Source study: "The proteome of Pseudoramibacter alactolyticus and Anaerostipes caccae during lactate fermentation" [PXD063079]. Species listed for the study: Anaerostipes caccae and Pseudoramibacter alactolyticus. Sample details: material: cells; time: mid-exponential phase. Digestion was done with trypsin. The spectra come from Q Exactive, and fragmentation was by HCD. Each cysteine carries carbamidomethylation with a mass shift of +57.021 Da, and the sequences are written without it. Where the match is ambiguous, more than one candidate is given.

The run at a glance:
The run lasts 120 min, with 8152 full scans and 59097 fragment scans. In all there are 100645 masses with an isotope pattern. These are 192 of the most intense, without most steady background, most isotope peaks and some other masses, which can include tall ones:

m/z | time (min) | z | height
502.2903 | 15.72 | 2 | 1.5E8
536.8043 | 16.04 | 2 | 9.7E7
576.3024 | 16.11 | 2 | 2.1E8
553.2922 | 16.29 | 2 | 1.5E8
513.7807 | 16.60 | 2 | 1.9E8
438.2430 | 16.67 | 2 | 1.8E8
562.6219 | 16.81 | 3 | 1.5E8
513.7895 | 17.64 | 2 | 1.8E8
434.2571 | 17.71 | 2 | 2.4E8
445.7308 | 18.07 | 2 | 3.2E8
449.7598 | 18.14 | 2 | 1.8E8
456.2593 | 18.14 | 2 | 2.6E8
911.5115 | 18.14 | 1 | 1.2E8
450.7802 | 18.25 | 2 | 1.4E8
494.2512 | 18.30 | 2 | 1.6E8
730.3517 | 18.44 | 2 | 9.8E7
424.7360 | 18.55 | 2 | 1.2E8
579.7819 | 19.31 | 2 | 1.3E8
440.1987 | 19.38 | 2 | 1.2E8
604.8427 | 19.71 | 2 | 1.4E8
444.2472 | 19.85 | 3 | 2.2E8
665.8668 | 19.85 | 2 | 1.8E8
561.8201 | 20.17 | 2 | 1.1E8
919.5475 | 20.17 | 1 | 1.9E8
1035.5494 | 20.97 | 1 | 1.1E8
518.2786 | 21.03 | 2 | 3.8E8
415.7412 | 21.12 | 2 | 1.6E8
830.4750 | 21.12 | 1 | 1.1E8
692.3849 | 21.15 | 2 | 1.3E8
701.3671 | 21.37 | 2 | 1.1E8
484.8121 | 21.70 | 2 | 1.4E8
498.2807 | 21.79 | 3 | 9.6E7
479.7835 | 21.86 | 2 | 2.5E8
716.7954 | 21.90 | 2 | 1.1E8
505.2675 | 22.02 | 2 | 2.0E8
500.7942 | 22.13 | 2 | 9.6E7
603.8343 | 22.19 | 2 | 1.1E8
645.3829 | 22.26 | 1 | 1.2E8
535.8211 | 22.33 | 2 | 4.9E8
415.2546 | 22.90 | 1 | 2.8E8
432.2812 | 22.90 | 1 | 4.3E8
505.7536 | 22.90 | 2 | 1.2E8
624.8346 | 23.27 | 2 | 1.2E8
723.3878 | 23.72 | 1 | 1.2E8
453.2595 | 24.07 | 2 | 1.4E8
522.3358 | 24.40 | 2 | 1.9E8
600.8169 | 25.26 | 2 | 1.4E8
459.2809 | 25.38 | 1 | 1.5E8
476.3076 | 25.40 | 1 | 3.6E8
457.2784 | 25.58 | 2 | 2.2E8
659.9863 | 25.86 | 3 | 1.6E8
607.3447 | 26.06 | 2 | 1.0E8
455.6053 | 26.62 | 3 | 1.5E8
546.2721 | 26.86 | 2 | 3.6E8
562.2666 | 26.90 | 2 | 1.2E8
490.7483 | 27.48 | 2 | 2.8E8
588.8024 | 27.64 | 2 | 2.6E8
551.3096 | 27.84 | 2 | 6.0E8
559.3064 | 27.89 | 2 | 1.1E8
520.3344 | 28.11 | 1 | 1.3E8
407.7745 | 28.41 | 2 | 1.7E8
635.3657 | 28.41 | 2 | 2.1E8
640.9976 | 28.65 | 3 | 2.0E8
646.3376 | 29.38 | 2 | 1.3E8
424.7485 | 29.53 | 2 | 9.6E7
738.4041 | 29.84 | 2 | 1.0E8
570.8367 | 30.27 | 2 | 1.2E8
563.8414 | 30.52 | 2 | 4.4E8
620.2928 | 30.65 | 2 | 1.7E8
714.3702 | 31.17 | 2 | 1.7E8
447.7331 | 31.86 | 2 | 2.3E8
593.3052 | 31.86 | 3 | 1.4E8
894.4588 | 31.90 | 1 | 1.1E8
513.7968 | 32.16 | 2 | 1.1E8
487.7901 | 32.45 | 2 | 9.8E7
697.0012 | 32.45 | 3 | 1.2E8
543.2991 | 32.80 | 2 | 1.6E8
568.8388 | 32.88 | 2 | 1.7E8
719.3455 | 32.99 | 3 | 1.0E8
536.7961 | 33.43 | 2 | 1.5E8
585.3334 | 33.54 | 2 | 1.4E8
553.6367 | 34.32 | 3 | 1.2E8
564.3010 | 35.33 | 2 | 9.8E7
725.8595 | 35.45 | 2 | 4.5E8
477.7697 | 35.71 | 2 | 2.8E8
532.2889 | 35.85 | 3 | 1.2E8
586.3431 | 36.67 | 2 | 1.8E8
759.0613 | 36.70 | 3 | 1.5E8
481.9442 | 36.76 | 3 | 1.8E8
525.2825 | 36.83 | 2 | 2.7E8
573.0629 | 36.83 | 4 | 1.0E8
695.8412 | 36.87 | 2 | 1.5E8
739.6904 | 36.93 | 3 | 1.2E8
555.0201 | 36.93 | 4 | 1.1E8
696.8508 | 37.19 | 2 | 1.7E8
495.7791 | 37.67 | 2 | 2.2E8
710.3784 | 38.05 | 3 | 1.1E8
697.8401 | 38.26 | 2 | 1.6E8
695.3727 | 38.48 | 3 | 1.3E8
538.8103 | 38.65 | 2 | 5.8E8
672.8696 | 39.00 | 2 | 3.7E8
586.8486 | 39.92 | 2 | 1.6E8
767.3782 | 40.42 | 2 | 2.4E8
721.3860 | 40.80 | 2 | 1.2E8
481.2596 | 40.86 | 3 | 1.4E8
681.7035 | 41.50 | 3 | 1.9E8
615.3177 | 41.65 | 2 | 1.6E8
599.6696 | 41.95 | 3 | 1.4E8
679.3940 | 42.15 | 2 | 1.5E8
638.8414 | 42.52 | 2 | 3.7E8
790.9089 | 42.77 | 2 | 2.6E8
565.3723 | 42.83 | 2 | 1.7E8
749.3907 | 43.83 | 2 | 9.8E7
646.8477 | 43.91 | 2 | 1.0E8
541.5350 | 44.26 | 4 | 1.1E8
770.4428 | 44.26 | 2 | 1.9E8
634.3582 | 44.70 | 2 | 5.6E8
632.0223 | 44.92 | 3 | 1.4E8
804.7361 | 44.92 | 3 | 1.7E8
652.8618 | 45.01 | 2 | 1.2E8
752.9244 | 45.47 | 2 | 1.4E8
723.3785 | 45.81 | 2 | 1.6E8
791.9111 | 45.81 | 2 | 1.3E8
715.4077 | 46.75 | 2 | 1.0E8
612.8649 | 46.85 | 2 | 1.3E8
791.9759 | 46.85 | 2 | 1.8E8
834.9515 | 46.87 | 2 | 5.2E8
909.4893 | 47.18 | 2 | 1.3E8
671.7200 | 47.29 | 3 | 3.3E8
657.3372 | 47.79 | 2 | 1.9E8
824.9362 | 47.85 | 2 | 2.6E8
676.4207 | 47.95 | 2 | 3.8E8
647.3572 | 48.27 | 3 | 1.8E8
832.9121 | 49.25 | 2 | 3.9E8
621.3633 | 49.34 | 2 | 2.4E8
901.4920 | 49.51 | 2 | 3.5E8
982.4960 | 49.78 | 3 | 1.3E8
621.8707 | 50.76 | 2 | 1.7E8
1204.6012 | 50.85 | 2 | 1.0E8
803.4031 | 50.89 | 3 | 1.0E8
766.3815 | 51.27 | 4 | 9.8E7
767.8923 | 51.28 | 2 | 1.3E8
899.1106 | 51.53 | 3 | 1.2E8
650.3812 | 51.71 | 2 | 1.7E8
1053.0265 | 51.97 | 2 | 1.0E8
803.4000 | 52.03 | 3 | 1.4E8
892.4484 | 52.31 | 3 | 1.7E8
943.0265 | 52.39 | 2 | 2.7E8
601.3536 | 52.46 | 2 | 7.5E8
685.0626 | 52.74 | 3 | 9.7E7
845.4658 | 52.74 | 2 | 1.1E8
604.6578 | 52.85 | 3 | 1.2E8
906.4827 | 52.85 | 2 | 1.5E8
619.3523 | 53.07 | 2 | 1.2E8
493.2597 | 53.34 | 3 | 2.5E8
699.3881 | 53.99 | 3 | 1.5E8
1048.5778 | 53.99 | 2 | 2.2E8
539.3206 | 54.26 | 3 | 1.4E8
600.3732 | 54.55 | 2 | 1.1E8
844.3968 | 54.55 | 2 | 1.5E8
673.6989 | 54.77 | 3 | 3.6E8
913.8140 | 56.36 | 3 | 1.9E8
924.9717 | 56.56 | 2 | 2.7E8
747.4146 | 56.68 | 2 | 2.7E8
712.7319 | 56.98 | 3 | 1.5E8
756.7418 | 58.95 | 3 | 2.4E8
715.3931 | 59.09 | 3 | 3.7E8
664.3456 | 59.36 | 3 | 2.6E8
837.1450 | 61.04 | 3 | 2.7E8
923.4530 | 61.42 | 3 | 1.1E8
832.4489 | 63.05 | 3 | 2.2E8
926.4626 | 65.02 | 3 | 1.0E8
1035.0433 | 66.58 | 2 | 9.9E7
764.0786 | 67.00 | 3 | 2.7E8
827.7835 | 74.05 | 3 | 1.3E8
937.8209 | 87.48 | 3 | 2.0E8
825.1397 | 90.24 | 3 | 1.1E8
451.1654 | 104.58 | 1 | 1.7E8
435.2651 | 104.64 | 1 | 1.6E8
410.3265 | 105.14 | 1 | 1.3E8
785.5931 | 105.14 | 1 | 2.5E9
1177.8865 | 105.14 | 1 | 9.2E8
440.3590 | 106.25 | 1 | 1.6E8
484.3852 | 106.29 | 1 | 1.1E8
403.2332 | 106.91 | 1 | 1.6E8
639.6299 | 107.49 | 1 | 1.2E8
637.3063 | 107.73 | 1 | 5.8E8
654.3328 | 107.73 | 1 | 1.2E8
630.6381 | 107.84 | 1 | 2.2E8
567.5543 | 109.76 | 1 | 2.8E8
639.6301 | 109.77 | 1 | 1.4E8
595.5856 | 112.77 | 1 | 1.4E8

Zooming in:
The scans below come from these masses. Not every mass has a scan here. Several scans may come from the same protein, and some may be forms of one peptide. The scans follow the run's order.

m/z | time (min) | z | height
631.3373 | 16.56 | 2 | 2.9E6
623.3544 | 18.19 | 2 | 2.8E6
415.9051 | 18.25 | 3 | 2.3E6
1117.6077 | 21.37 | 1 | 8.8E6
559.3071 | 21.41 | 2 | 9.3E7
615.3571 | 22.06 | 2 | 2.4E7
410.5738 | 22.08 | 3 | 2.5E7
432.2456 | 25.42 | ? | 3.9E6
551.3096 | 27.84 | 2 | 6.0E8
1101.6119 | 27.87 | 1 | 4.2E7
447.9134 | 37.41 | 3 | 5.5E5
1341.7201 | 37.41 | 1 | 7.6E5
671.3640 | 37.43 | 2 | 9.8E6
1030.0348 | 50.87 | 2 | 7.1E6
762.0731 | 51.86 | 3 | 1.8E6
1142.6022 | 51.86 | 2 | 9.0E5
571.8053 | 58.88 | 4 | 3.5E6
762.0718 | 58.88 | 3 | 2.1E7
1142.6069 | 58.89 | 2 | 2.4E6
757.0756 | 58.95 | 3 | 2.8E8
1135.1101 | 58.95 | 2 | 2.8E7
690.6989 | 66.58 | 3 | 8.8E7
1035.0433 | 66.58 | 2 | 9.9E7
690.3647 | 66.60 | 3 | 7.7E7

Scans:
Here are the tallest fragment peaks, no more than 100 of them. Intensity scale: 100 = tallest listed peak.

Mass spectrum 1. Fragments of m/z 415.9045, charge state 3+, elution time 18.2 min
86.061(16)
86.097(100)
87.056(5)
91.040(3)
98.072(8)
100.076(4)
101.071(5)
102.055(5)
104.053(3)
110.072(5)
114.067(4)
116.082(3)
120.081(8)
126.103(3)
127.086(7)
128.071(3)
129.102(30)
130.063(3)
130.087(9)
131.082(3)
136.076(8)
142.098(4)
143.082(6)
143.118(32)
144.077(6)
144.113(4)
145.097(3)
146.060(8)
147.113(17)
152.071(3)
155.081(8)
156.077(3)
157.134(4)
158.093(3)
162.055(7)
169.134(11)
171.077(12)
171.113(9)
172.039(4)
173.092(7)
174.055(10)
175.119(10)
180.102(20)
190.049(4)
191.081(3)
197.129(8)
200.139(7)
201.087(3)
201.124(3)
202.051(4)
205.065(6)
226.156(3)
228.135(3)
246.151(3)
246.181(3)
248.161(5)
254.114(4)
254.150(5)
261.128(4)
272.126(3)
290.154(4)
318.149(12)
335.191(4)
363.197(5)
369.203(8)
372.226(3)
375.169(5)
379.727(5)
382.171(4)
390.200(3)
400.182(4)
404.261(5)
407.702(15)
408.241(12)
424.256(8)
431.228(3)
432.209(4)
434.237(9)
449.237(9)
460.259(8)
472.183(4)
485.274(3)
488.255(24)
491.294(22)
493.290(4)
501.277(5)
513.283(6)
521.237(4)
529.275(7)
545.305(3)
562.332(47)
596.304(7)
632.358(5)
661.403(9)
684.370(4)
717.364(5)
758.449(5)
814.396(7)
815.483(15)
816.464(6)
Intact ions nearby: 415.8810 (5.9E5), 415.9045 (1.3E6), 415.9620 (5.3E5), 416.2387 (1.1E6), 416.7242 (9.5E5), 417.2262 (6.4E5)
Sequences that fit:
#1 IM(ox)GIGPVASTRK (99%)
From: Acetyl-CoA acetyltransferase (ANACAC_00256, B0M9N4, Anaerostipes caccae)
Explained peaks: {"y_1": 147.113, "y_3": 404.261, "y_4": 491.294, "y_4++": 246.151, "y_5": 562.332, "y_6": 661.403, "y_7": 758.449, "y_7++": 379.727, "y_8": 815.483, "y_8++": 408.241, "y_10++": 493.290, "b_2": 261.128, "b_3": 318.149, "b_4": 431.228, "b_5": 488.255, "b_7": 684.370, "y_1-H2O": 129.102, "y_1-NH3": 130.087, "y_5-NH3": 545.305, "b_2-CH4SO": 197.129, "b_3-CH4SO": 254.150, "b_5-CH4SO": 424.256, "a_3": 290.154, "a_5": 460.259, "GIG internal": 228.135, "M(ox)GIG internal": 375.169, "L/I immonium": 86.097, "M immonium": 104.053}

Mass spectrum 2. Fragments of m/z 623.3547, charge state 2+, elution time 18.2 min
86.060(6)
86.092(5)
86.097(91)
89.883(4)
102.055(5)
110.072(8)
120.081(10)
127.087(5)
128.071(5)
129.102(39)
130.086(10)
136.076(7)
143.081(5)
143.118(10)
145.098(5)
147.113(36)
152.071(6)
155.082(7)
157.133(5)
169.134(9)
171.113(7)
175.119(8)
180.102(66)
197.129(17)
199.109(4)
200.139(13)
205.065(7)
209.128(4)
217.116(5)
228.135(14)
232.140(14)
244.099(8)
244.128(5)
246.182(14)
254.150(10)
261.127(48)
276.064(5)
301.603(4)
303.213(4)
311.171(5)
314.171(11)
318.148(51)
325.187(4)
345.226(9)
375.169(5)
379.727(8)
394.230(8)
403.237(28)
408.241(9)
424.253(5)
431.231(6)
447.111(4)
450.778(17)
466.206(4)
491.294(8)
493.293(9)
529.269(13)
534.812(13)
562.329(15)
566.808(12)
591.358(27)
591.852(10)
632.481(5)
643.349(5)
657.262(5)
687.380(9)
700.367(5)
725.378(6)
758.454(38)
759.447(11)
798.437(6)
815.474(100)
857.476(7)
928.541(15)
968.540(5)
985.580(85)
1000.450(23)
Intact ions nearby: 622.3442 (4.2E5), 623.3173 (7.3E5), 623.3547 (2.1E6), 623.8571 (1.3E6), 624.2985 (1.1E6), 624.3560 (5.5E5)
The same neutral mass as scan 1, in a different charge state and at about the same time. Recurring here: that scan's y_1, y_4, y_5, y_7, y_7++, y_8, y_8++ and y_10++.
Sequences that fit:
#1 IM(ox)GIGPVASTRK (99%)
From: Acetyl-CoA acetyltransferase (ANACAC_00256, B0M9N4, Anaerostipes caccae)
Explained peaks: {"y_1": 147.113, "y_2": 303.213, "y_4": 491.294, "y_5": 562.329, "y_7": 758.454, "y_7++": 379.727, "y_8": 815.474, "y_8++": 408.241, "y_10": 985.580, "y_10++": 493.293, "y_11++": 566.808, "b_2": 261.127, "b_3": 318.148, "b_4": 431.231, "y_1-H2O": 129.102, "y_1-NH3": 130.086, "y_8-NH3": 798.437, "y_11-CH4SO++": 534.812, "b_2-CH4SO": 197.129, "b_3-CH4SO": 254.150, "b_5-CH4SO": 424.253, "a_4": 403.237, "parent-CH4SO++": 591.358, "GP-CO internal": 127.087, "GI-CO internal": 143.118, "GP internal": 155.082, "GI internal": 171.113, "M(ox)G internal": 205.065, "GIG internal": 228.135, "GIGP internal": 325.187, "M(ox)GIG internal": 375.169, "L/I immonium": 86.097}

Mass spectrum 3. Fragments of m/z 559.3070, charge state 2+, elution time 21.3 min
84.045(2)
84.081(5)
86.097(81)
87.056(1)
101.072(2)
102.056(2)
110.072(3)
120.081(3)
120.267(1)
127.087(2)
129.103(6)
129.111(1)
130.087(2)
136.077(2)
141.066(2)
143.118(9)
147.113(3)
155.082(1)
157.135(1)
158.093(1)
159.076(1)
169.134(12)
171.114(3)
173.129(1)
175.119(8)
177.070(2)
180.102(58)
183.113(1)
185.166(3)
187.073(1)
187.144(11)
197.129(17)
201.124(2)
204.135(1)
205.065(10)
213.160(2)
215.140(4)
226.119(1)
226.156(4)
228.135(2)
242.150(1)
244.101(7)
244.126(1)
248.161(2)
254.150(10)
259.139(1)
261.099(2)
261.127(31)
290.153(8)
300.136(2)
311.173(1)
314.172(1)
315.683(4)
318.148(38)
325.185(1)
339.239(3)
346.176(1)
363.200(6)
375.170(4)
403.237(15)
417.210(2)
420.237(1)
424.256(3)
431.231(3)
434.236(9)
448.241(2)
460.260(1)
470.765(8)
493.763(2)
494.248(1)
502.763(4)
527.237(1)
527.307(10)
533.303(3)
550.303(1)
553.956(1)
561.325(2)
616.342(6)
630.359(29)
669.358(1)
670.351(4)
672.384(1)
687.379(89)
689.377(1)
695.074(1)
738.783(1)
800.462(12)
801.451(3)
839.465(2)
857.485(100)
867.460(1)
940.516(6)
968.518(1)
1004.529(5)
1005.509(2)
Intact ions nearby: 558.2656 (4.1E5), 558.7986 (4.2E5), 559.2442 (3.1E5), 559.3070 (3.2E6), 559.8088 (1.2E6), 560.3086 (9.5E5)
Relative to scan 1, this peptide measures about 128.09 Da lighter. Recurring here: that scan's b_2, b_3 and b_4. Moved by the same mass, divided by the ion's charge: scan 1's y_4 to 363.200 (y_3 here), y_5 to 434.236 (y_4 here), y_6 to 533.303 (y_5 here), y_7 to 630.359 (y_6 here), y_7++ to 315.683 (y_6++ here).
Sequences that fit:
#1 IM(ox)GIGPVASTR (99%)
From: Acetyl-CoA acetyltransferase (ANACAC_00256, B0M9N4, Anaerostipes caccae)
Explained peaks: {"y_1": 175.119, "y_3": 363.200, "y_4": 434.236, "y_5": 533.303, "y_6": 630.359, "y_6++": 315.683, "y_7": 687.379, "y_8": 800.462, "y_9": 857.485, "y_10": 1004.529, "y_10++": 502.763, "b_2": 261.127, "b_3": 318.148, "b_4": 431.231, "y_1-NH3": 158.093, "y_2-NH3": 259.139, "y_3-NH3": 346.176, "y_4-NH3": 417.210, "y_7-NH3": 670.351, "y_9-H2O++": 420.237, "y_10-CH4SO": 940.516, "y_10-CH4SO++": 470.765, "y_10-H2O++": 493.763, "y_10-NH3++": 494.248, "b_2-CH4SO": 197.129, "b_3-CH4SO": 254.150, "b_3-H2O": 300.136, "b_5-CH4SO": 424.256, "a_3": 290.153, "a_4": 403.237, "parent-CH4SO++": 527.307, "parent-H2O++": 550.303, "GP-CO internal": 127.087, "AS-H2O internal": 141.066, "GI-CO internal": 143.118, "GP internal": 155.082, "AS internal": 159.076, "GI internal": 171.114, "M(ox)G-CO internal": 177.070, "M(ox)G internal": 205.065, "GIG internal": 228.135, "GIGP internal": 325.185, "M(ox)GIG internal": 375.170, "L/I immonium": 86.097}

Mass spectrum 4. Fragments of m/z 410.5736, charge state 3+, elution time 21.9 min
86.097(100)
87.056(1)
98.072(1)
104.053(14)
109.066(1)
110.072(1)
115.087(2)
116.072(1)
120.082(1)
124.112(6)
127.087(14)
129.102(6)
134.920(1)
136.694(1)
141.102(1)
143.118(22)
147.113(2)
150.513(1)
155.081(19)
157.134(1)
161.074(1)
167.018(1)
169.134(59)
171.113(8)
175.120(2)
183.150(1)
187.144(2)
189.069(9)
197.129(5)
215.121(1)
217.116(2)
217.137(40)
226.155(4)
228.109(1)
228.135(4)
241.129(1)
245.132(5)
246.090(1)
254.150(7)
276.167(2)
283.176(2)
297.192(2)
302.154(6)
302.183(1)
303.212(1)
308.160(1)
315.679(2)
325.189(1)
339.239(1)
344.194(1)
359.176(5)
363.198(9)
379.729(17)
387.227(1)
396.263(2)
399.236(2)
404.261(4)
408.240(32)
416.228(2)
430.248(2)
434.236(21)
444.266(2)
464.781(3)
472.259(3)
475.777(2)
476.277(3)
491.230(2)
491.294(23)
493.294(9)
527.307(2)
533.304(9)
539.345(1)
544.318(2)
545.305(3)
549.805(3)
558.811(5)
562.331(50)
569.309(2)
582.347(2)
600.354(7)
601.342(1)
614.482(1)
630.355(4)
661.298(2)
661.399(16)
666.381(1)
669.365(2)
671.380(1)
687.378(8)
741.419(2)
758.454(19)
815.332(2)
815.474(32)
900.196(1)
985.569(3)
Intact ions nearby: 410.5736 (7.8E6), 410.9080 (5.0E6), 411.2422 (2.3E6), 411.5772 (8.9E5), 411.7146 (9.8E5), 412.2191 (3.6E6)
Compared with scan 1, this peptide measures about 15.99 Da lighter. Shared peaks include that scan's y_4, y_5, y_6, y_7, y_7++, y_8, y_8++ and y_10++. Shifted by that mass: that scan's b_2 to 245.132, b_3 to 302.154, b_5 to 472.259.
Sequences that fit:
#1 IMGIGPVASTRK (99%)
From: Acetyl-CoA acetyltransferase (ANACAC_00256, B0M9N4, Anaerostipes caccae)
Explained peaks: {"y_1": 147.113, "y_2": 303.212, "y_3": 404.261, "y_4": 491.294, "y_5": 562.331, "y_6": 661.399, "y_7": 758.454, "y_7++": 379.729, "y_8": 815.474, "y_8++": 408.240, "y_9++": 464.781, "y_10++": 493.294, "y_11++": 558.811, "b_2": 245.132, "b_3": 302.154, "b_5": 472.259, "b_6": 569.309, "y_1-H2O": 129.102, "y_5-H2O": 544.318, "y_5-NH3": 545.305, "y_7-NH3": 741.419, "y_8-H2O++": 399.236, "y_11-H2O++": 549.805, "a_2": 217.137, "a_5": 444.266, "GP-CO internal": 127.087, "GI-CO internal": 143.118, "GP internal": 155.081, "MG-CO internal": 161.074, "PV-CO internal": 169.134, "GI internal": 171.113, "MG internal": 189.069, "PV internal": 197.129, "GIG internal": 228.135, "GPV internal": 254.150, "GIGP internal": 325.189, "MGIG internal": 359.176, "ASTR internal": 416.228, "L/I immonium": 86.097, "M immonium": 104.053}

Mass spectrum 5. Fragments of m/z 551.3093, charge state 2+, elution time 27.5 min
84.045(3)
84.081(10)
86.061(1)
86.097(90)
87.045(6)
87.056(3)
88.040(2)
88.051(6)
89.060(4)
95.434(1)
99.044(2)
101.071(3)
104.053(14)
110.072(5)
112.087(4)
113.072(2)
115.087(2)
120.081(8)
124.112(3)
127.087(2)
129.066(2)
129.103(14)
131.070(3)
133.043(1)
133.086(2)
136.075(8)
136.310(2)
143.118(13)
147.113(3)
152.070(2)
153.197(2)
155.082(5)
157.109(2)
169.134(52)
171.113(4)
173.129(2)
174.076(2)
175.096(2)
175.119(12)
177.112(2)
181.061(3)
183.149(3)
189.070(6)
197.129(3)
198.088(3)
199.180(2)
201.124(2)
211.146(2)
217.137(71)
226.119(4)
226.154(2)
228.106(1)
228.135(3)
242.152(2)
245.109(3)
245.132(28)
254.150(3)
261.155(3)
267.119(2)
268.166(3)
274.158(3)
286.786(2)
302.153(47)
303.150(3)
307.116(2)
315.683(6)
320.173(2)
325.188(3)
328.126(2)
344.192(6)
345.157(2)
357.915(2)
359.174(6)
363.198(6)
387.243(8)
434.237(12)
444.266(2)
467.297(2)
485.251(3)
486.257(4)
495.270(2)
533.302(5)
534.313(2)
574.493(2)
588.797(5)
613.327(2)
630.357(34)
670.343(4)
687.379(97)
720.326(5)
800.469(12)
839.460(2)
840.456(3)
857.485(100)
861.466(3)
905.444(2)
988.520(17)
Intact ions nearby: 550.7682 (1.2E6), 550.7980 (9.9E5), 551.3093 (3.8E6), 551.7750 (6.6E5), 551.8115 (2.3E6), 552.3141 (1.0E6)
Compared with scan 3, this peptide measures about 16.00 Da lighter. Recurring here: that scan's y_3, y_4, y_5, y_6, y_6++, y_7, y_8 and y_9. Shifted by that mass: scan 3's b_2 to 245.132, b_3 to 302.153, y_10 to 988.520.
Sequences that fit:
#1 IMGIGPVASTR (99%)
From: Acetyl-CoA acetyltransferase (ANACAC_00256, B0M9N4, Anaerostipes caccae)
Explained peaks: {"y_1": 175.119, "y_3": 363.198, "y_4": 434.237, "y_5": 533.302, "y_6": 630.357, "y_6++": 315.683, "y_7": 687.379, "y_7++": 344.192, "y_8": 800.469, "y_9": 857.485, "y_10": 988.520, "b_2": 245.132, "b_3": 302.153, "y_1-H2O": 157.109, "y_6-NH3": 613.327, "y_9-NH3": 840.456, "y_10-NH3++": 486.257, "a_2": 217.137, "a_3": 274.158, "GP-CO internal": 127.087, "GI-CO internal": 143.118, "GP internal": 155.082, "PV-CO internal": 169.134, "GI internal": 171.113, "MG internal": 189.070, "PV internal": 197.129, "GIG internal": 228.135, "GPV internal": 254.150, "IGP internal": 268.166, "GIGP internal": 325.188, "MGIG internal": 359.174, "L/I immonium": 86.097, "M immonium": 104.053, "R-NH3 immonium": 112.087}

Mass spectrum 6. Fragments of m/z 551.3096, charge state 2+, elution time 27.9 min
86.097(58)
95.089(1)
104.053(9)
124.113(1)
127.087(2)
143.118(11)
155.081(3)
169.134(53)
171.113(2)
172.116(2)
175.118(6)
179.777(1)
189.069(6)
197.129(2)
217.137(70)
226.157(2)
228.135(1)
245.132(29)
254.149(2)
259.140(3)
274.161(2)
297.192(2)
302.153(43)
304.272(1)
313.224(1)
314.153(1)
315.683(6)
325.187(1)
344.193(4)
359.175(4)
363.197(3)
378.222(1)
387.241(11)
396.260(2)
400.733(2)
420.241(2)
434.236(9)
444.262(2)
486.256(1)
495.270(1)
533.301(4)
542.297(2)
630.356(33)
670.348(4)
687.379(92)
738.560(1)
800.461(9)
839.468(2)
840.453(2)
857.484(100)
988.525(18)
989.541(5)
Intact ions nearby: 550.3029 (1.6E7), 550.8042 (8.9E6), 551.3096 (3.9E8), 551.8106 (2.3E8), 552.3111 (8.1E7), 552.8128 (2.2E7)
Same precursor as scan 5 and at about the same time. Shared peaks include that scan's y_5, y_6, y_6++, y_7, y_7++, y_8, y_9 and y_10.
Sequences that fit:
#1 IMGIGPVASTR (99%)
From: Acetyl-CoA acetyltransferase (ANACAC_00256, B0M9N4, Anaerostipes caccae)
Explained peaks: {"y_1": 175.118, "y_3": 363.197, "y_4": 434.236, "y_5": 533.301, "y_6": 630.356, "y_6++": 315.683, "y_7": 687.379, "y_7++": 344.193, "y_8": 800.461, "y_8++": 400.733, "y_9": 857.484, "y_10": 988.525, "b_2": 245.132, "b_3": 302.153, "y_2-NH3": 259.140, "y_7-NH3": 670.348, "y_9-H2O": 839.468, "y_9-NH3": 840.453, "y_9-H2O++": 420.241, "y_10-NH3++": 486.256, "a_2": 217.137, "a_3": 274.161, "parent-H2O++": 542.297, "GP-CO internal": 127.087, "GI-CO internal": 143.118, "GP internal": 155.081, "PV-CO internal": 169.134, "GI internal": 171.113, "MG internal": 189.069, "PV internal": 197.129, "GIG internal": 228.135, "GPV internal": 254.149, "GIGP internal": 325.187, "MGIG internal": 359.175, "L/I immonium": 86.097, "M immonium": 104.053}

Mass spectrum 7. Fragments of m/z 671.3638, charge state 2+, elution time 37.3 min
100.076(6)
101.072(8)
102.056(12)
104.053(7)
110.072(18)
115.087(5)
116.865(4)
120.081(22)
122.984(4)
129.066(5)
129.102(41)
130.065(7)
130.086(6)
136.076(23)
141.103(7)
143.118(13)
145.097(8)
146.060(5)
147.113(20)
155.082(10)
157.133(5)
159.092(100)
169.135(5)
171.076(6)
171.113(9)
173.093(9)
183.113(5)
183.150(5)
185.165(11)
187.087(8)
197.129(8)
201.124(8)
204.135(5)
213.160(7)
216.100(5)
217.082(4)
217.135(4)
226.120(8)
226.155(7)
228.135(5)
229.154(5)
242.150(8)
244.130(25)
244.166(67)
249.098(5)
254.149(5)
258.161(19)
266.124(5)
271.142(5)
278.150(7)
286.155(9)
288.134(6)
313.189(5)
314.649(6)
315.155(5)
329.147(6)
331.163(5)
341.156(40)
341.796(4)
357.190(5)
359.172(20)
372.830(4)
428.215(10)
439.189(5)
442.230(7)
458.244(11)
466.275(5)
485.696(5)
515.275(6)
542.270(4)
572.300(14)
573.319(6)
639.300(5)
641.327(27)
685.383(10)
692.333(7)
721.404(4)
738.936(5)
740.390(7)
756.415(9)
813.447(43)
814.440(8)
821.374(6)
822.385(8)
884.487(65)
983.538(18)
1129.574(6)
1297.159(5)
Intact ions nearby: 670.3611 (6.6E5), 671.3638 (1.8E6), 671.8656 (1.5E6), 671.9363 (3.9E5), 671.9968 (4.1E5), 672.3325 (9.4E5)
Sequences that fit:
#1 ATWVAGALGGVDPK (99%)
From: Acetyl-CoA acetyltransferase (ANACAC_00256, B0M9N4, Anaerostipes caccae)
Explained peaks: {"y_1": 147.113, "y_2": 244.166, "y_5": 515.275, "y_6": 572.300, "y_7": 685.383, "y_8": 756.415, "y_9": 813.447, "y_10": 884.487, "b_2": 173.093, "b_3": 359.172, "b_4": 458.244, "b_11": 983.538, "y_1-H2O": 129.102, "y_1-NH3": 130.086, "y_2-H2O": 226.155, "b_2-H2O": 155.082, "b_3-H2O": 341.156, "a_2": 145.097, "AG-CO internal": 101.072, "AG internal": 129.066, "VA-CO internal": 143.118, "VA internal": 171.113, "VAG internal": 228.135, "GAL internal": 242.150, "WV-CO internal": 258.161, "WV internal": 286.155, "TW internal": 288.134, "AGAL internal": 313.189, "GGVD internal": 329.147, "W immonium": 159.092}

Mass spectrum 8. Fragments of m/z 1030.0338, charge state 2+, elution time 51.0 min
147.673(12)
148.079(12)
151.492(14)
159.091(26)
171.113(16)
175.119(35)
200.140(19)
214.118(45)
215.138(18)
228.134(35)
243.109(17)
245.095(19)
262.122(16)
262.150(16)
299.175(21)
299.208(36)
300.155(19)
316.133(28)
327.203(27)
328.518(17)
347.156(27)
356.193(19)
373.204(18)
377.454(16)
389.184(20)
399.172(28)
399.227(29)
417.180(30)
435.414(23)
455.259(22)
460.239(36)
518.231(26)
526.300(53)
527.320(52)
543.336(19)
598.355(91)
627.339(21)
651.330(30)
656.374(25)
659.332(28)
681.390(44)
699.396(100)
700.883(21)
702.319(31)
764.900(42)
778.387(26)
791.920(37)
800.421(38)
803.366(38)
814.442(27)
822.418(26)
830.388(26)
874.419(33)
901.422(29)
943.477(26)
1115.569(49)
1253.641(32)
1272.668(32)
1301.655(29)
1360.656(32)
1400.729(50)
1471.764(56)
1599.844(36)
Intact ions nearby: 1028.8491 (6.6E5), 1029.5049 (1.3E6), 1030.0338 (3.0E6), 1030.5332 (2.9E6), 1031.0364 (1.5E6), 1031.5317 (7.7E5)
Sequences that fit:
#1 AKELGVTPM(ox)ATWVAGALGGVD (90%)
#2 AKELGVTP(ox)MATWVAGALGGVD (10%)
These differ only in where the modification sits.
From: Acetyl-CoA acetyltransferase (ANACAC_00256, B0M9N4, Anaerostipes caccae)
Explained peaks (first sequence): {"y_4": 347.156, "y_5": 460.239, "y_8": 659.332, "y_14": 1360.656, "b_2": 200.140, "b_6": 598.355, "b_7": 699.396, "b_9": 943.477, "b_11": 1115.569, "b_12": 1301.655, "b_12++": 651.330, "b_13": 1400.729, "b_14": 1471.764, "b_15++": 764.900, "b_16": 1599.844, "b_16++": 800.421, "b_7-H2O": 681.390, "GGV internal": 214.118, "VAG internal": 228.134, "ELG internal": 300.155, "PM(ox)A internal": 316.133, "LGGV internal": 327.203, "ELGV internal": 399.227, "TPM(ox)A internal": 417.180, "W immonium": 159.091}

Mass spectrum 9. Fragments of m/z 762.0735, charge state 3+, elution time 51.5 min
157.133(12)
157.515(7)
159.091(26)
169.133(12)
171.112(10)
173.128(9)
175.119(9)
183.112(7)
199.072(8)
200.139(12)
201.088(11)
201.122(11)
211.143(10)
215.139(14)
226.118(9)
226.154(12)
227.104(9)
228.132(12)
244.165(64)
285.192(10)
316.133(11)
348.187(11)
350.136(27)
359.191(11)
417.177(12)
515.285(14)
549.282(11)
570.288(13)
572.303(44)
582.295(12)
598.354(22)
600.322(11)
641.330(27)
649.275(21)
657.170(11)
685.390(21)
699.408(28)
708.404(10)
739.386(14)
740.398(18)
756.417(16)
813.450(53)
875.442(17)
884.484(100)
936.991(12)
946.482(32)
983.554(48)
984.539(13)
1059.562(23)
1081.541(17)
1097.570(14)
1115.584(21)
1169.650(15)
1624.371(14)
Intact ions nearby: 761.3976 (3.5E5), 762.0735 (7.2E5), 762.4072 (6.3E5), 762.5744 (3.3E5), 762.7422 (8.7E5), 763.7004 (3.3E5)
Compared with scan 8, this peptide measures about 225.15 Da heavier. Shared peaks include scan 8's b_2, b_6, b_7 and b_11. Shifted by that mass: that scan's y_4 to 572.303 (y_6 here), y_5 to 685.390 (y_7 here), y_8 to 884.484 (y_10 here).
Sequences that fit:
#1 AKELGVTPM(ox)ATWVAGALGGVDPK (99%)
From: Acetyl-CoA acetyltransferase (ANACAC_00256, B0M9N4, Anaerostipes caccae)
Explained peaks: {"y_2": 244.165, "y_3": 359.191, "y_5": 515.285, "y_6": 572.303, "y_7": 685.390, "y_8": 756.417, "y_9": 813.450, "y_10": 884.484, "y_11": 983.554, "y_12": 1169.650, "b_2": 200.139, "b_6": 598.354, "b_7": 699.408, "b_11": 1115.584, "y_2-H2O": 226.154, "y_8-NH3": 739.386, "b_2-NH3": 183.112, "b_11-H2O": 1097.570, "b_11-H2O++": 549.282, "LG internal": 171.112, "VT-CO internal": 173.128, "VT internal": 201.122, "VAG internal": 228.132, "PM(ox)A internal": 316.133, "W immonium": 159.091}

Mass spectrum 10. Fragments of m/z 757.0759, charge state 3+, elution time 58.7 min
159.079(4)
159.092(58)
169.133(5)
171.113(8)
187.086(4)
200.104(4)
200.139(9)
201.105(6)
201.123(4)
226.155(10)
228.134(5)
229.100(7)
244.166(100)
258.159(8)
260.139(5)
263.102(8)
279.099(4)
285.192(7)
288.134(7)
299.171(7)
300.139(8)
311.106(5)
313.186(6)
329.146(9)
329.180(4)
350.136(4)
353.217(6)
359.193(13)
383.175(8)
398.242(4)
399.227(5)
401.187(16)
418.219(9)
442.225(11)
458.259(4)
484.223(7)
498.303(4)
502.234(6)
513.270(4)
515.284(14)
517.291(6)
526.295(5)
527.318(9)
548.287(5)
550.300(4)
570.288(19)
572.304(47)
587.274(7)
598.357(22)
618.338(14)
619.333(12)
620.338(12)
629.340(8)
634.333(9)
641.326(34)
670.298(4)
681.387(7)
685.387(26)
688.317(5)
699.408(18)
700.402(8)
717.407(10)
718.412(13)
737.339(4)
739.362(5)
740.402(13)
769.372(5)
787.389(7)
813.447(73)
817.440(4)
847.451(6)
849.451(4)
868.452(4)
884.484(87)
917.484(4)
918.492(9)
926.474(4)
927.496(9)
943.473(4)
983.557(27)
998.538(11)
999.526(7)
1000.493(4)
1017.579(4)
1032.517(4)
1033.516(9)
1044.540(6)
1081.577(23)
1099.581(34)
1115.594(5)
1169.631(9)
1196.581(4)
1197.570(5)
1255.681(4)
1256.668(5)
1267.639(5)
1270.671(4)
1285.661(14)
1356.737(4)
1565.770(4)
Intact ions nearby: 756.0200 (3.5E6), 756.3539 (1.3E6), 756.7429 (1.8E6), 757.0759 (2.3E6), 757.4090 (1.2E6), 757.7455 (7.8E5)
Sequences that fit:
#1 AKELGVTPMATWVAGALGGVDPK at M+1 (99%)
From: Acetyl-CoA acetyltransferase (ANACAC_00256, B0M9N4, Anaerostipes caccae)
Explained peaks: {"y_2": 244.166, "y_3": 359.193, "y_4": 458.259, "y_5": 515.284, "y_6": 572.304, "y_7": 685.387, "y_9": 813.447, "y_10": 884.484, "y_11": 983.557, "y_12": 1169.631, "y_13": 1270.671, "b_2": 200.139, "b_3": 329.180, "b_6": 598.357, "b_7": 699.408, "b_9": 927.496, "b_10": 998.538, "b_11": 1099.581, "b_11++": 550.300, "b_12": 1285.661, "y_2-H2O": 226.155, "b_7-H2O": 681.387, "b_11-H2O": 1081.577, "b_12-H2O++": 634.333, "LG internal": 171.113, "AGA internal": 200.104, "PM-CO internal": 201.105, "VT internal": 201.123, "VAG internal": 228.134, "PM internal": 229.100, "TW-CO internal": 260.139, "TW internal": 288.134, "VAGA internal": 299.171, "PMA internal": 300.139, "AGAL internal": 313.186, "GGVD internal": 329.146, "ELGV internal": 399.227, "TPMA internal": 401.187, "W immonium": 159.092}

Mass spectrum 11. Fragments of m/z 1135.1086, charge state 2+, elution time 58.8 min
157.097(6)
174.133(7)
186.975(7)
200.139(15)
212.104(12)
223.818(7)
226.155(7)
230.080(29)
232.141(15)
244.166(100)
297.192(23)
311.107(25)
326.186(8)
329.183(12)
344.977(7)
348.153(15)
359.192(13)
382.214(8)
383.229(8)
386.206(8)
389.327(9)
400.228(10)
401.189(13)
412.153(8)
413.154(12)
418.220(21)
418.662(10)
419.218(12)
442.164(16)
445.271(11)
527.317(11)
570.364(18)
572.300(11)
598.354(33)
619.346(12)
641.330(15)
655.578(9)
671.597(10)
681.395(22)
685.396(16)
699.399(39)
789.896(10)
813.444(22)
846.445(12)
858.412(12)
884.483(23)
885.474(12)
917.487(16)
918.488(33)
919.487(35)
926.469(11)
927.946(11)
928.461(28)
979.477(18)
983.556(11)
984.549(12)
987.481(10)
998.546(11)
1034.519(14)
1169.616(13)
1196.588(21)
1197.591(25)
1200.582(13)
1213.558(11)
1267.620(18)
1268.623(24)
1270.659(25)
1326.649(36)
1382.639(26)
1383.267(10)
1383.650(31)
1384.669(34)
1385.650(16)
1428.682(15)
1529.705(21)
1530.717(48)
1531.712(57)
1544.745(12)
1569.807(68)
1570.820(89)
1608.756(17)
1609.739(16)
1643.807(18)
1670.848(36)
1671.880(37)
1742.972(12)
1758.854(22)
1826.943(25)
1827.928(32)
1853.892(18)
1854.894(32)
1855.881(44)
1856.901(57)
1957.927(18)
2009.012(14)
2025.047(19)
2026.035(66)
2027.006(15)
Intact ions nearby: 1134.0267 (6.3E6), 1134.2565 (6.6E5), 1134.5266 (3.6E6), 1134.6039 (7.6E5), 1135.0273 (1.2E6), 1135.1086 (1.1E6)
Sequences that fit:
#1 AKELGVTPMATWVAGALGGVDPK at M+1 (99%)
From: Acetyl-CoA acetyltransferase (ANACAC_00256, B0M9N4, Anaerostipes caccae)
Explained peaks: {"y_2": 244.166, "y_3": 359.192, "y_6": 572.300, "y_7": 685.396, "y_9": 813.444, "y_10": 884.483, "y_11": 983.556, "y_12": 1169.616, "y_13": 1270.659, "y_16": 1569.807, "y_17": 1670.848, "y_18++": 885.474, "y_19": 1826.943, "b_2": 200.139, "b_3": 329.183, "b_6": 598.354, "b_7": 699.399, "b_10": 998.546, "b_21": 2025.047, "y_2-H2O": 226.155, "b_7-H2O": 681.395, "b_12-NH3": 1268.623, "a_6": 570.364, "y_16 iso1": 1570.820, "b_21 iso1": 2026.035}

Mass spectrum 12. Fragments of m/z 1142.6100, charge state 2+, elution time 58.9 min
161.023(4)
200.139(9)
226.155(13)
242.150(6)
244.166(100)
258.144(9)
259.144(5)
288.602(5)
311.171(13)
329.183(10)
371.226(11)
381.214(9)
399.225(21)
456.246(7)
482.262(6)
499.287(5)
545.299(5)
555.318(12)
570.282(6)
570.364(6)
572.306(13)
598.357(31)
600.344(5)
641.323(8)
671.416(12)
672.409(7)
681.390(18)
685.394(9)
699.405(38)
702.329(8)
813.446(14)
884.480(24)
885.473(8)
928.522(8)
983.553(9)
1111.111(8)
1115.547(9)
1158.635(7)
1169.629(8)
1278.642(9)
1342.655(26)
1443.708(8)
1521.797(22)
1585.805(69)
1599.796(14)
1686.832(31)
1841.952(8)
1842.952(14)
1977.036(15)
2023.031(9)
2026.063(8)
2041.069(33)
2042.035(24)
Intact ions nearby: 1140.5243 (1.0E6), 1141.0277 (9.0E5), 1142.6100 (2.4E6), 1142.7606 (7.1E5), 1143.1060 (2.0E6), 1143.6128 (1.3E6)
The same neutral mass as scan 9, in a different charge state, but 7 min later. Shared peaks include scan 9's b_7, y_2, y_6, y_7, y_9, y_10, y_11 and y_12.
Sequences that fit:
#1 AKELGVTPM(ox)ATWVAGALGGVDPK (99%)
From: Acetyl-CoA acetyltransferase (ANACAC_00256, B0M9N4, Anaerostipes caccae)
Explained peaks: {"y_2": 244.166, "y_6": 572.306, "y_7": 685.394, "y_9": 813.446, "y_10": 884.480, "y_11": 983.553, "y_12": 1169.629, "y_16": 1585.805, "y_17": 1686.832, "y_19": 1842.952, "b_2": 200.139, "b_3": 329.183, "b_5": 499.287, "b_6": 598.357, "b_7": 699.405, "b_16": 1599.796, "b_18++": 885.473, "b_21": 2041.069, "y_2-H2O": 226.155, "b_3-H2O": 311.171, "b_5-NH3": 482.262, "b_7-H2O": 681.390, "b_21-CH4SO": 1977.036, "b_21-H2O": 2023.031, "a_6": 570.364, "GAL internal": 242.150, "KE internal": 258.144, "KEL internal": 371.226, "ELGV internal": 399.225, "PM(ox)ATWV internal": 702.329}

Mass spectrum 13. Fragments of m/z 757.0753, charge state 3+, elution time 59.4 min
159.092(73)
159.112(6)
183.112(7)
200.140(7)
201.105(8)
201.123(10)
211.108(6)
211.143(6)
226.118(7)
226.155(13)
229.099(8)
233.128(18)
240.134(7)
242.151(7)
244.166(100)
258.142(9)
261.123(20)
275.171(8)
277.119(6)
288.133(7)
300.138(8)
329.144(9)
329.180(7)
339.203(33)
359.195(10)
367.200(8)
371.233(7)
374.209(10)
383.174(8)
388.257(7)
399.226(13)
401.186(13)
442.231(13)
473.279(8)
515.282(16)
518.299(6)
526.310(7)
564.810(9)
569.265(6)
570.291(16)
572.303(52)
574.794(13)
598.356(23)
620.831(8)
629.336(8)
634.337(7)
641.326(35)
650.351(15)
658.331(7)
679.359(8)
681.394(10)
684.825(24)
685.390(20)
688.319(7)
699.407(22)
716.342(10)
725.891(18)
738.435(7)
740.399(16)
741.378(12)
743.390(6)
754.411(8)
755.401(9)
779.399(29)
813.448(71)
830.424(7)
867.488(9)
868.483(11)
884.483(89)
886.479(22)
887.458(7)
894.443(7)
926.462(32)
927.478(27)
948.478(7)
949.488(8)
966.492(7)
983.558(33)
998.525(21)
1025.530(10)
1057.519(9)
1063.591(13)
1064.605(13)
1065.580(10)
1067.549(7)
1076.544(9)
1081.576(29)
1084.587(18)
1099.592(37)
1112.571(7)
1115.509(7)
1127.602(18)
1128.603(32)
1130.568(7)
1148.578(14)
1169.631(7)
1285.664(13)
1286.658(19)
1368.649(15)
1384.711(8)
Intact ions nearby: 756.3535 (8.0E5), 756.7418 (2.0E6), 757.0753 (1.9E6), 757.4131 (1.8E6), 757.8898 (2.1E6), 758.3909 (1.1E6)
Sequences that fit:
#1 AKELGVTPMATWVAGALGGVDPK at M+1 (99%)
From: Acetyl-CoA acetyltransferase (ANACAC_00256, B0M9N4, Anaerostipes caccae)
Explained peaks: {"y_2": 244.166, "y_3": 359.195, "y_5": 515.282, "y_5++": 258.142, "y_6": 572.303, "y_7": 685.390, "y_9": 813.448, "y_10": 884.483, "y_11": 983.558, "y_12": 1169.631, "b_2": 200.140, "b_3": 329.180, "b_6": 598.356, "b_7": 699.407, "b_9": 927.478, "b_10": 998.525, "b_11": 1099.592, "b_12": 1285.664, "b_13": 1384.711, "y_2-H2O": 226.155, "b_2-NH3": 183.112, "b_7-H2O": 681.394, "b_11-H2O": 1081.576, "b_12-H2O++": 634.337, "PM-CO internal": 201.105, "VT internal": 201.123, "PM internal": 229.099, "GAL internal": 242.151, "TW internal": 288.133, "PMA internal": 300.138, "GGVD internal": 329.144, "ELGV internal": 399.226, "TPMA internal": 401.186, "W immonium": 159.092, "b_12 iso1": 1286.658}

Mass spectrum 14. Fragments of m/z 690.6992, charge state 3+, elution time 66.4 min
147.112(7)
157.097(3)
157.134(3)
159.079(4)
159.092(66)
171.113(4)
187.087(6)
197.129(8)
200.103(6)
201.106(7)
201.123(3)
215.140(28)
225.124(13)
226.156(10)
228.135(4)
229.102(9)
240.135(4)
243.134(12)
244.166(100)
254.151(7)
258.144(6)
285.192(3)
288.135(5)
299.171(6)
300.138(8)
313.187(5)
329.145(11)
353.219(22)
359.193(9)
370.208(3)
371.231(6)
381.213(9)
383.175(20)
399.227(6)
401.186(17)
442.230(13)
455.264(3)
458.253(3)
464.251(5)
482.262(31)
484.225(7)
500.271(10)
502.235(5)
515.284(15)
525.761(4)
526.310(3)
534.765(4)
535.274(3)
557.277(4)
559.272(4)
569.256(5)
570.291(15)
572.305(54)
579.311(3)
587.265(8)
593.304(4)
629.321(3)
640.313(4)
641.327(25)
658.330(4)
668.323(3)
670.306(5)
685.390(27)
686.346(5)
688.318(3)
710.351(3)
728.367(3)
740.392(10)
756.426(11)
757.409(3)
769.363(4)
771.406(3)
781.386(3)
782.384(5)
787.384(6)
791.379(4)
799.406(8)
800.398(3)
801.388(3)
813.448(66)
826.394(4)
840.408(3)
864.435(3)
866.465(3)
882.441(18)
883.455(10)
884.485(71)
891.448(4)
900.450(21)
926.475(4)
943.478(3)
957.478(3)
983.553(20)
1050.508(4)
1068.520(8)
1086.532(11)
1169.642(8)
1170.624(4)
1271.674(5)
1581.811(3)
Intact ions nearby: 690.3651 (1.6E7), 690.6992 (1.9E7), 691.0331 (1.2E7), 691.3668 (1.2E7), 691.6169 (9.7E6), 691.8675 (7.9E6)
Sequences that fit:
#1 ELGVTPMATWVAGALGGVDPK at M+1 (99%)
From: Acetyl-CoA acetyltransferase (ANACAC_00256, B0M9N4, Anaerostipes caccae)
Explained peaks: {"y_1": 147.112, "y_2": 244.166, "y_3": 359.193, "y_5": 515.284, "y_5++": 258.144, "y_6": 572.305, "y_7": 685.390, "y_8": 756.426, "y_9": 813.448, "y_10": 884.485, "y_11": 983.553, "y_12": 1169.642, "b_2": 243.134, "b_4": 399.227, "b_5": 500.271, "b_7": 728.367, "b_8": 799.406, "b_9": 900.450, "b_10": 1086.532, "y_2-H2O": 226.156, "b_2-H2O": 225.124, "b_4-H2O": 381.213, "b_5-H2O": 482.262, "b_6-H2O": 579.311, "b_7-H2O": 710.351, "b_8-H2O": 781.386, "b_9-H2O": 882.441, "b_10-H2O": 1068.520, "a_2": 215.140, "a_4": 371.231, "a_8": 771.406, "GV internal": 157.097, "LG internal": 171.113, "AGA internal": 200.103, "PM-CO internal": 201.106, "VT internal": 201.123, "VAG internal": 228.135, "PM internal": 229.102, "TW internal": 288.135, "VAGA internal": 299.171, "PMA internal": 300.138, "AGAL internal": 313.187, "GGVD internal": 329.145, "TPMA internal": 401.186, "PMATW internal": 587.265, "W immonium": 159.092, "b_8-H2O iso1": 782.384}

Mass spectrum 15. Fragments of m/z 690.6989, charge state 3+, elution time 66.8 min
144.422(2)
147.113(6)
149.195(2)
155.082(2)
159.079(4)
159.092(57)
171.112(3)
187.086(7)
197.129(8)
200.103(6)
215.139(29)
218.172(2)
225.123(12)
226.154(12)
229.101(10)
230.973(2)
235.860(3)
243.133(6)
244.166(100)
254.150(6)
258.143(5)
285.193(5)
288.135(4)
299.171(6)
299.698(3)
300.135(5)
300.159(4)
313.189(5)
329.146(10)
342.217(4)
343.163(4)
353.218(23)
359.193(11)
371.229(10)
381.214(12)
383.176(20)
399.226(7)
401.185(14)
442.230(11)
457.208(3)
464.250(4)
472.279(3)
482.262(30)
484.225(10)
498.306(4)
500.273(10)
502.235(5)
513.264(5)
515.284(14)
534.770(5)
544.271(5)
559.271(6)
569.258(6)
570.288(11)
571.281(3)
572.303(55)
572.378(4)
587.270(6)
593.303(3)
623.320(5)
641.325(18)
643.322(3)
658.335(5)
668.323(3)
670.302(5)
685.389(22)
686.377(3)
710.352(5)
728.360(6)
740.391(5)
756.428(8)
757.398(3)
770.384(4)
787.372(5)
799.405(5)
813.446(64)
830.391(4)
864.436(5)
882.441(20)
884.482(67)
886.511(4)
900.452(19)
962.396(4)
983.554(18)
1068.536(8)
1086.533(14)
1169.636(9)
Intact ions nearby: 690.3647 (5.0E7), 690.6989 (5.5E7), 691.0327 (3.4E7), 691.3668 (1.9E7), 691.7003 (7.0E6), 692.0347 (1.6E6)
Sequences that fit:
#1 ELGVTPMATWVAGALGGVDPK at M+1 (99%)
From: Acetyl-CoA acetyltransferase (ANACAC_00256, B0M9N4, Anaerostipes caccae)
Explained peaks: {"y_1": 147.113, "y_2": 244.166, "y_3": 359.193, "y_5": 515.284, "y_5++": 258.143, "y_6": 572.303, "y_7": 685.389, "y_8": 756.428, "y_9": 813.446, "y_10": 884.482, "y_11": 983.554, "y_12": 1169.636, "b_2": 243.133, "b_3": 300.159, "b_4": 399.226, "b_5": 500.273, "b_7": 728.360, "b_8": 799.405, "b_9": 900.452, "b_10": 1086.533, "y_2-H2O": 226.154, "b_2-H2O": 225.123, "b_4-H2O": 381.214, "b_5-H2O": 482.262, "b_7-H2O": 710.352, "b_9-H2O": 882.441, "a_2": 215.139, "a_4": 371.229, "a_5": 472.279, "LG internal": 171.112, "AGA internal": 200.103, "PM internal": 229.101, "TW internal": 288.135, "VAGA internal": 299.171, "AGAL internal": 313.189, "GGVD internal": 329.146, "TPMA internal": 401.185, "PMATW internal": 587.270, "W immonium": 159.092}

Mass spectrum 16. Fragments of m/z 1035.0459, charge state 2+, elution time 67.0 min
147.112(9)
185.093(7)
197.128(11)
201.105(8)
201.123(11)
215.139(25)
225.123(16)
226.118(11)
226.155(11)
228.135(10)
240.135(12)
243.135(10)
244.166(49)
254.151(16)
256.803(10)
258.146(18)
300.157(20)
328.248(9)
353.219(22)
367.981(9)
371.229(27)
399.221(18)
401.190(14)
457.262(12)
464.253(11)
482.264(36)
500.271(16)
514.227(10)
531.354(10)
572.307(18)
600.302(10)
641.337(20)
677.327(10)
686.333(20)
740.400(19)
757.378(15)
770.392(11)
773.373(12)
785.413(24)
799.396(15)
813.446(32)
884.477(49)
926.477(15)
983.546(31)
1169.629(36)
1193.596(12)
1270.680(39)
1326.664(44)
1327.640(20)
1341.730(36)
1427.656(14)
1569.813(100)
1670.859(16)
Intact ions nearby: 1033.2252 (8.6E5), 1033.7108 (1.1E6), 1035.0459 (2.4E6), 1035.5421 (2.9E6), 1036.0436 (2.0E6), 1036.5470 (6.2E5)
Against scan 7, the neutral mass is about 727.36 Da heavier. The peaks in common include that scan's y_1, y_2, y_6, y_9 and y_10.
Sequences that fit:
#1 ELGVTPMATWVAGALGGVDPK (99%)
From: Acetyl-CoA acetyltransferase (ANACAC_00256, B0M9N4, Anaerostipes caccae)
Explained peaks: {"y_1": 147.112, "y_2": 244.166, "y_6": 572.307, "y_9": 813.446, "y_10": 884.477, "y_11": 983.546, "y_12": 1169.629, "y_13": 1270.680, "y_14": 1341.730, "y_16": 1569.813, "y_16++": 785.413, "y_17": 1670.859, "b_2": 243.135, "b_3": 300.157, "b_4": 399.221, "b_5": 500.271, "b_8": 799.396, "y_2-H2O": 226.155, "b_2-H2O": 225.123, "b_5-H2O": 482.264, "a_2": 215.139, "a_4": 371.229, "VT internal": 201.123, "VAG internal": 228.135, "GVT-H2O internal": 240.135, "GVT internal": 258.146, "PMATWV internal": 686.333}

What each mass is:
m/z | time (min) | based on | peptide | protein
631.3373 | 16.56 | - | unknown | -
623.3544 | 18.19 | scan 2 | IM(ox)GIGPVASTRK | Acetyl-CoA acetyltransferase (B0M9N4)
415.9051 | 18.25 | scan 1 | IM(ox)GIGPVASTRK | Acetyl-CoA acetyltransferase (B0M9N4)
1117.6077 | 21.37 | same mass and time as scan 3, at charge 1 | IM(ox)GIGPVASTR | Acetyl-CoA acetyltransferase (B0M9N4)
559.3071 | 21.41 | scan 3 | IM(ox)GIGPVASTR | Acetyl-CoA acetyltransferase (B0M9N4)
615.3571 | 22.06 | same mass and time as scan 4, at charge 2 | IMGIGPVASTRK | Acetyl-CoA acetyltransferase (B0M9N4)
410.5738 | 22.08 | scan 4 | IMGIGPVASTRK | Acetyl-CoA acetyltransferase (B0M9N4)
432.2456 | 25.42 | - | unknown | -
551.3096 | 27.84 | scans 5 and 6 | IMGIGPVASTR | Acetyl-CoA acetyltransferase (B0M9N4)
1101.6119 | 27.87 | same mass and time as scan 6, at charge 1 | IMGIGPVASTR | Acetyl-CoA acetyltransferase (B0M9N4)
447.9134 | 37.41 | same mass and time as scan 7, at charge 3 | ATWVAGALGGVDPK | Acetyl-CoA acetyltransferase (B0M9N4)
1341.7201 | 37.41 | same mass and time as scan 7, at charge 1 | ATWVAGALGGVDPK | Acetyl-CoA acetyltransferase (B0M9N4)
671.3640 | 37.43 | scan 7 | ATWVAGALGGVDPK | Acetyl-CoA acetyltransferase (B0M9N4)
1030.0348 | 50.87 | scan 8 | AKELGVTPM(ox)ATWVAGALGGVD (site uncertain) | Acetyl-CoA acetyltransferase (B0M9N4)
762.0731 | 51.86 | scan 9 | AKELGVTPM(ox)ATWVAGALGGVDPK | Acetyl-CoA acetyltransferase (B0M9N4)
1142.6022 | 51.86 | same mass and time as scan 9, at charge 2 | AKELGVTPM(ox)ATWVAGALGGVDPK | Acetyl-CoA acetyltransferase (B0M9N4)
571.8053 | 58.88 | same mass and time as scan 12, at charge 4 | AKELGVTPM(ox)ATWVAGALGGVDPK | Acetyl-CoA acetyltransferase (B0M9N4)
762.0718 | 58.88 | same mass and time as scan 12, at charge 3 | AKELGVTPM(ox)ATWVAGALGGVDPK | Acetyl-CoA acetyltransferase (B0M9N4)
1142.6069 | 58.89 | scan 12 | AKELGVTPM(ox)ATWVAGALGGVDPK | Acetyl-CoA acetyltransferase (B0M9N4)
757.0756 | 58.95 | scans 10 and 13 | AKELGVTPMATWVAGALGGVDPK at M+1 | Acetyl-CoA acetyltransferase (B0M9N4)
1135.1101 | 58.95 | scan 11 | AKELGVTPMATWVAGALGGVDPK at M+1 | Acetyl-CoA acetyltransferase (B0M9N4)
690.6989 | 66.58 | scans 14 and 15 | ELGVTPMATWVAGALGGVDPK at M+1 | Acetyl-CoA acetyltransferase (B0M9N4)
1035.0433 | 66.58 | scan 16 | ELGVTPMATWVAGALGGVDPK | Acetyl-CoA acetyltransferase (B0M9N4)
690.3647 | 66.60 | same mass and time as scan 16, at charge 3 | ELGVTPMATWVAGALGGVDPK | Acetyl-CoA acetyltransferase (B0M9N4)

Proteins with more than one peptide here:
- Scans 1, 2, 3, 4, 5, 6, 7, 8, 9, 10, 11, 12, 13, 14, 15 and 16: 6 peptides of Acetyl-CoA acetyltransferase (ANACAC_00256, B0M9N4, Anaerostipes caccae). These scans cover residues 265-299 of its 393 residues.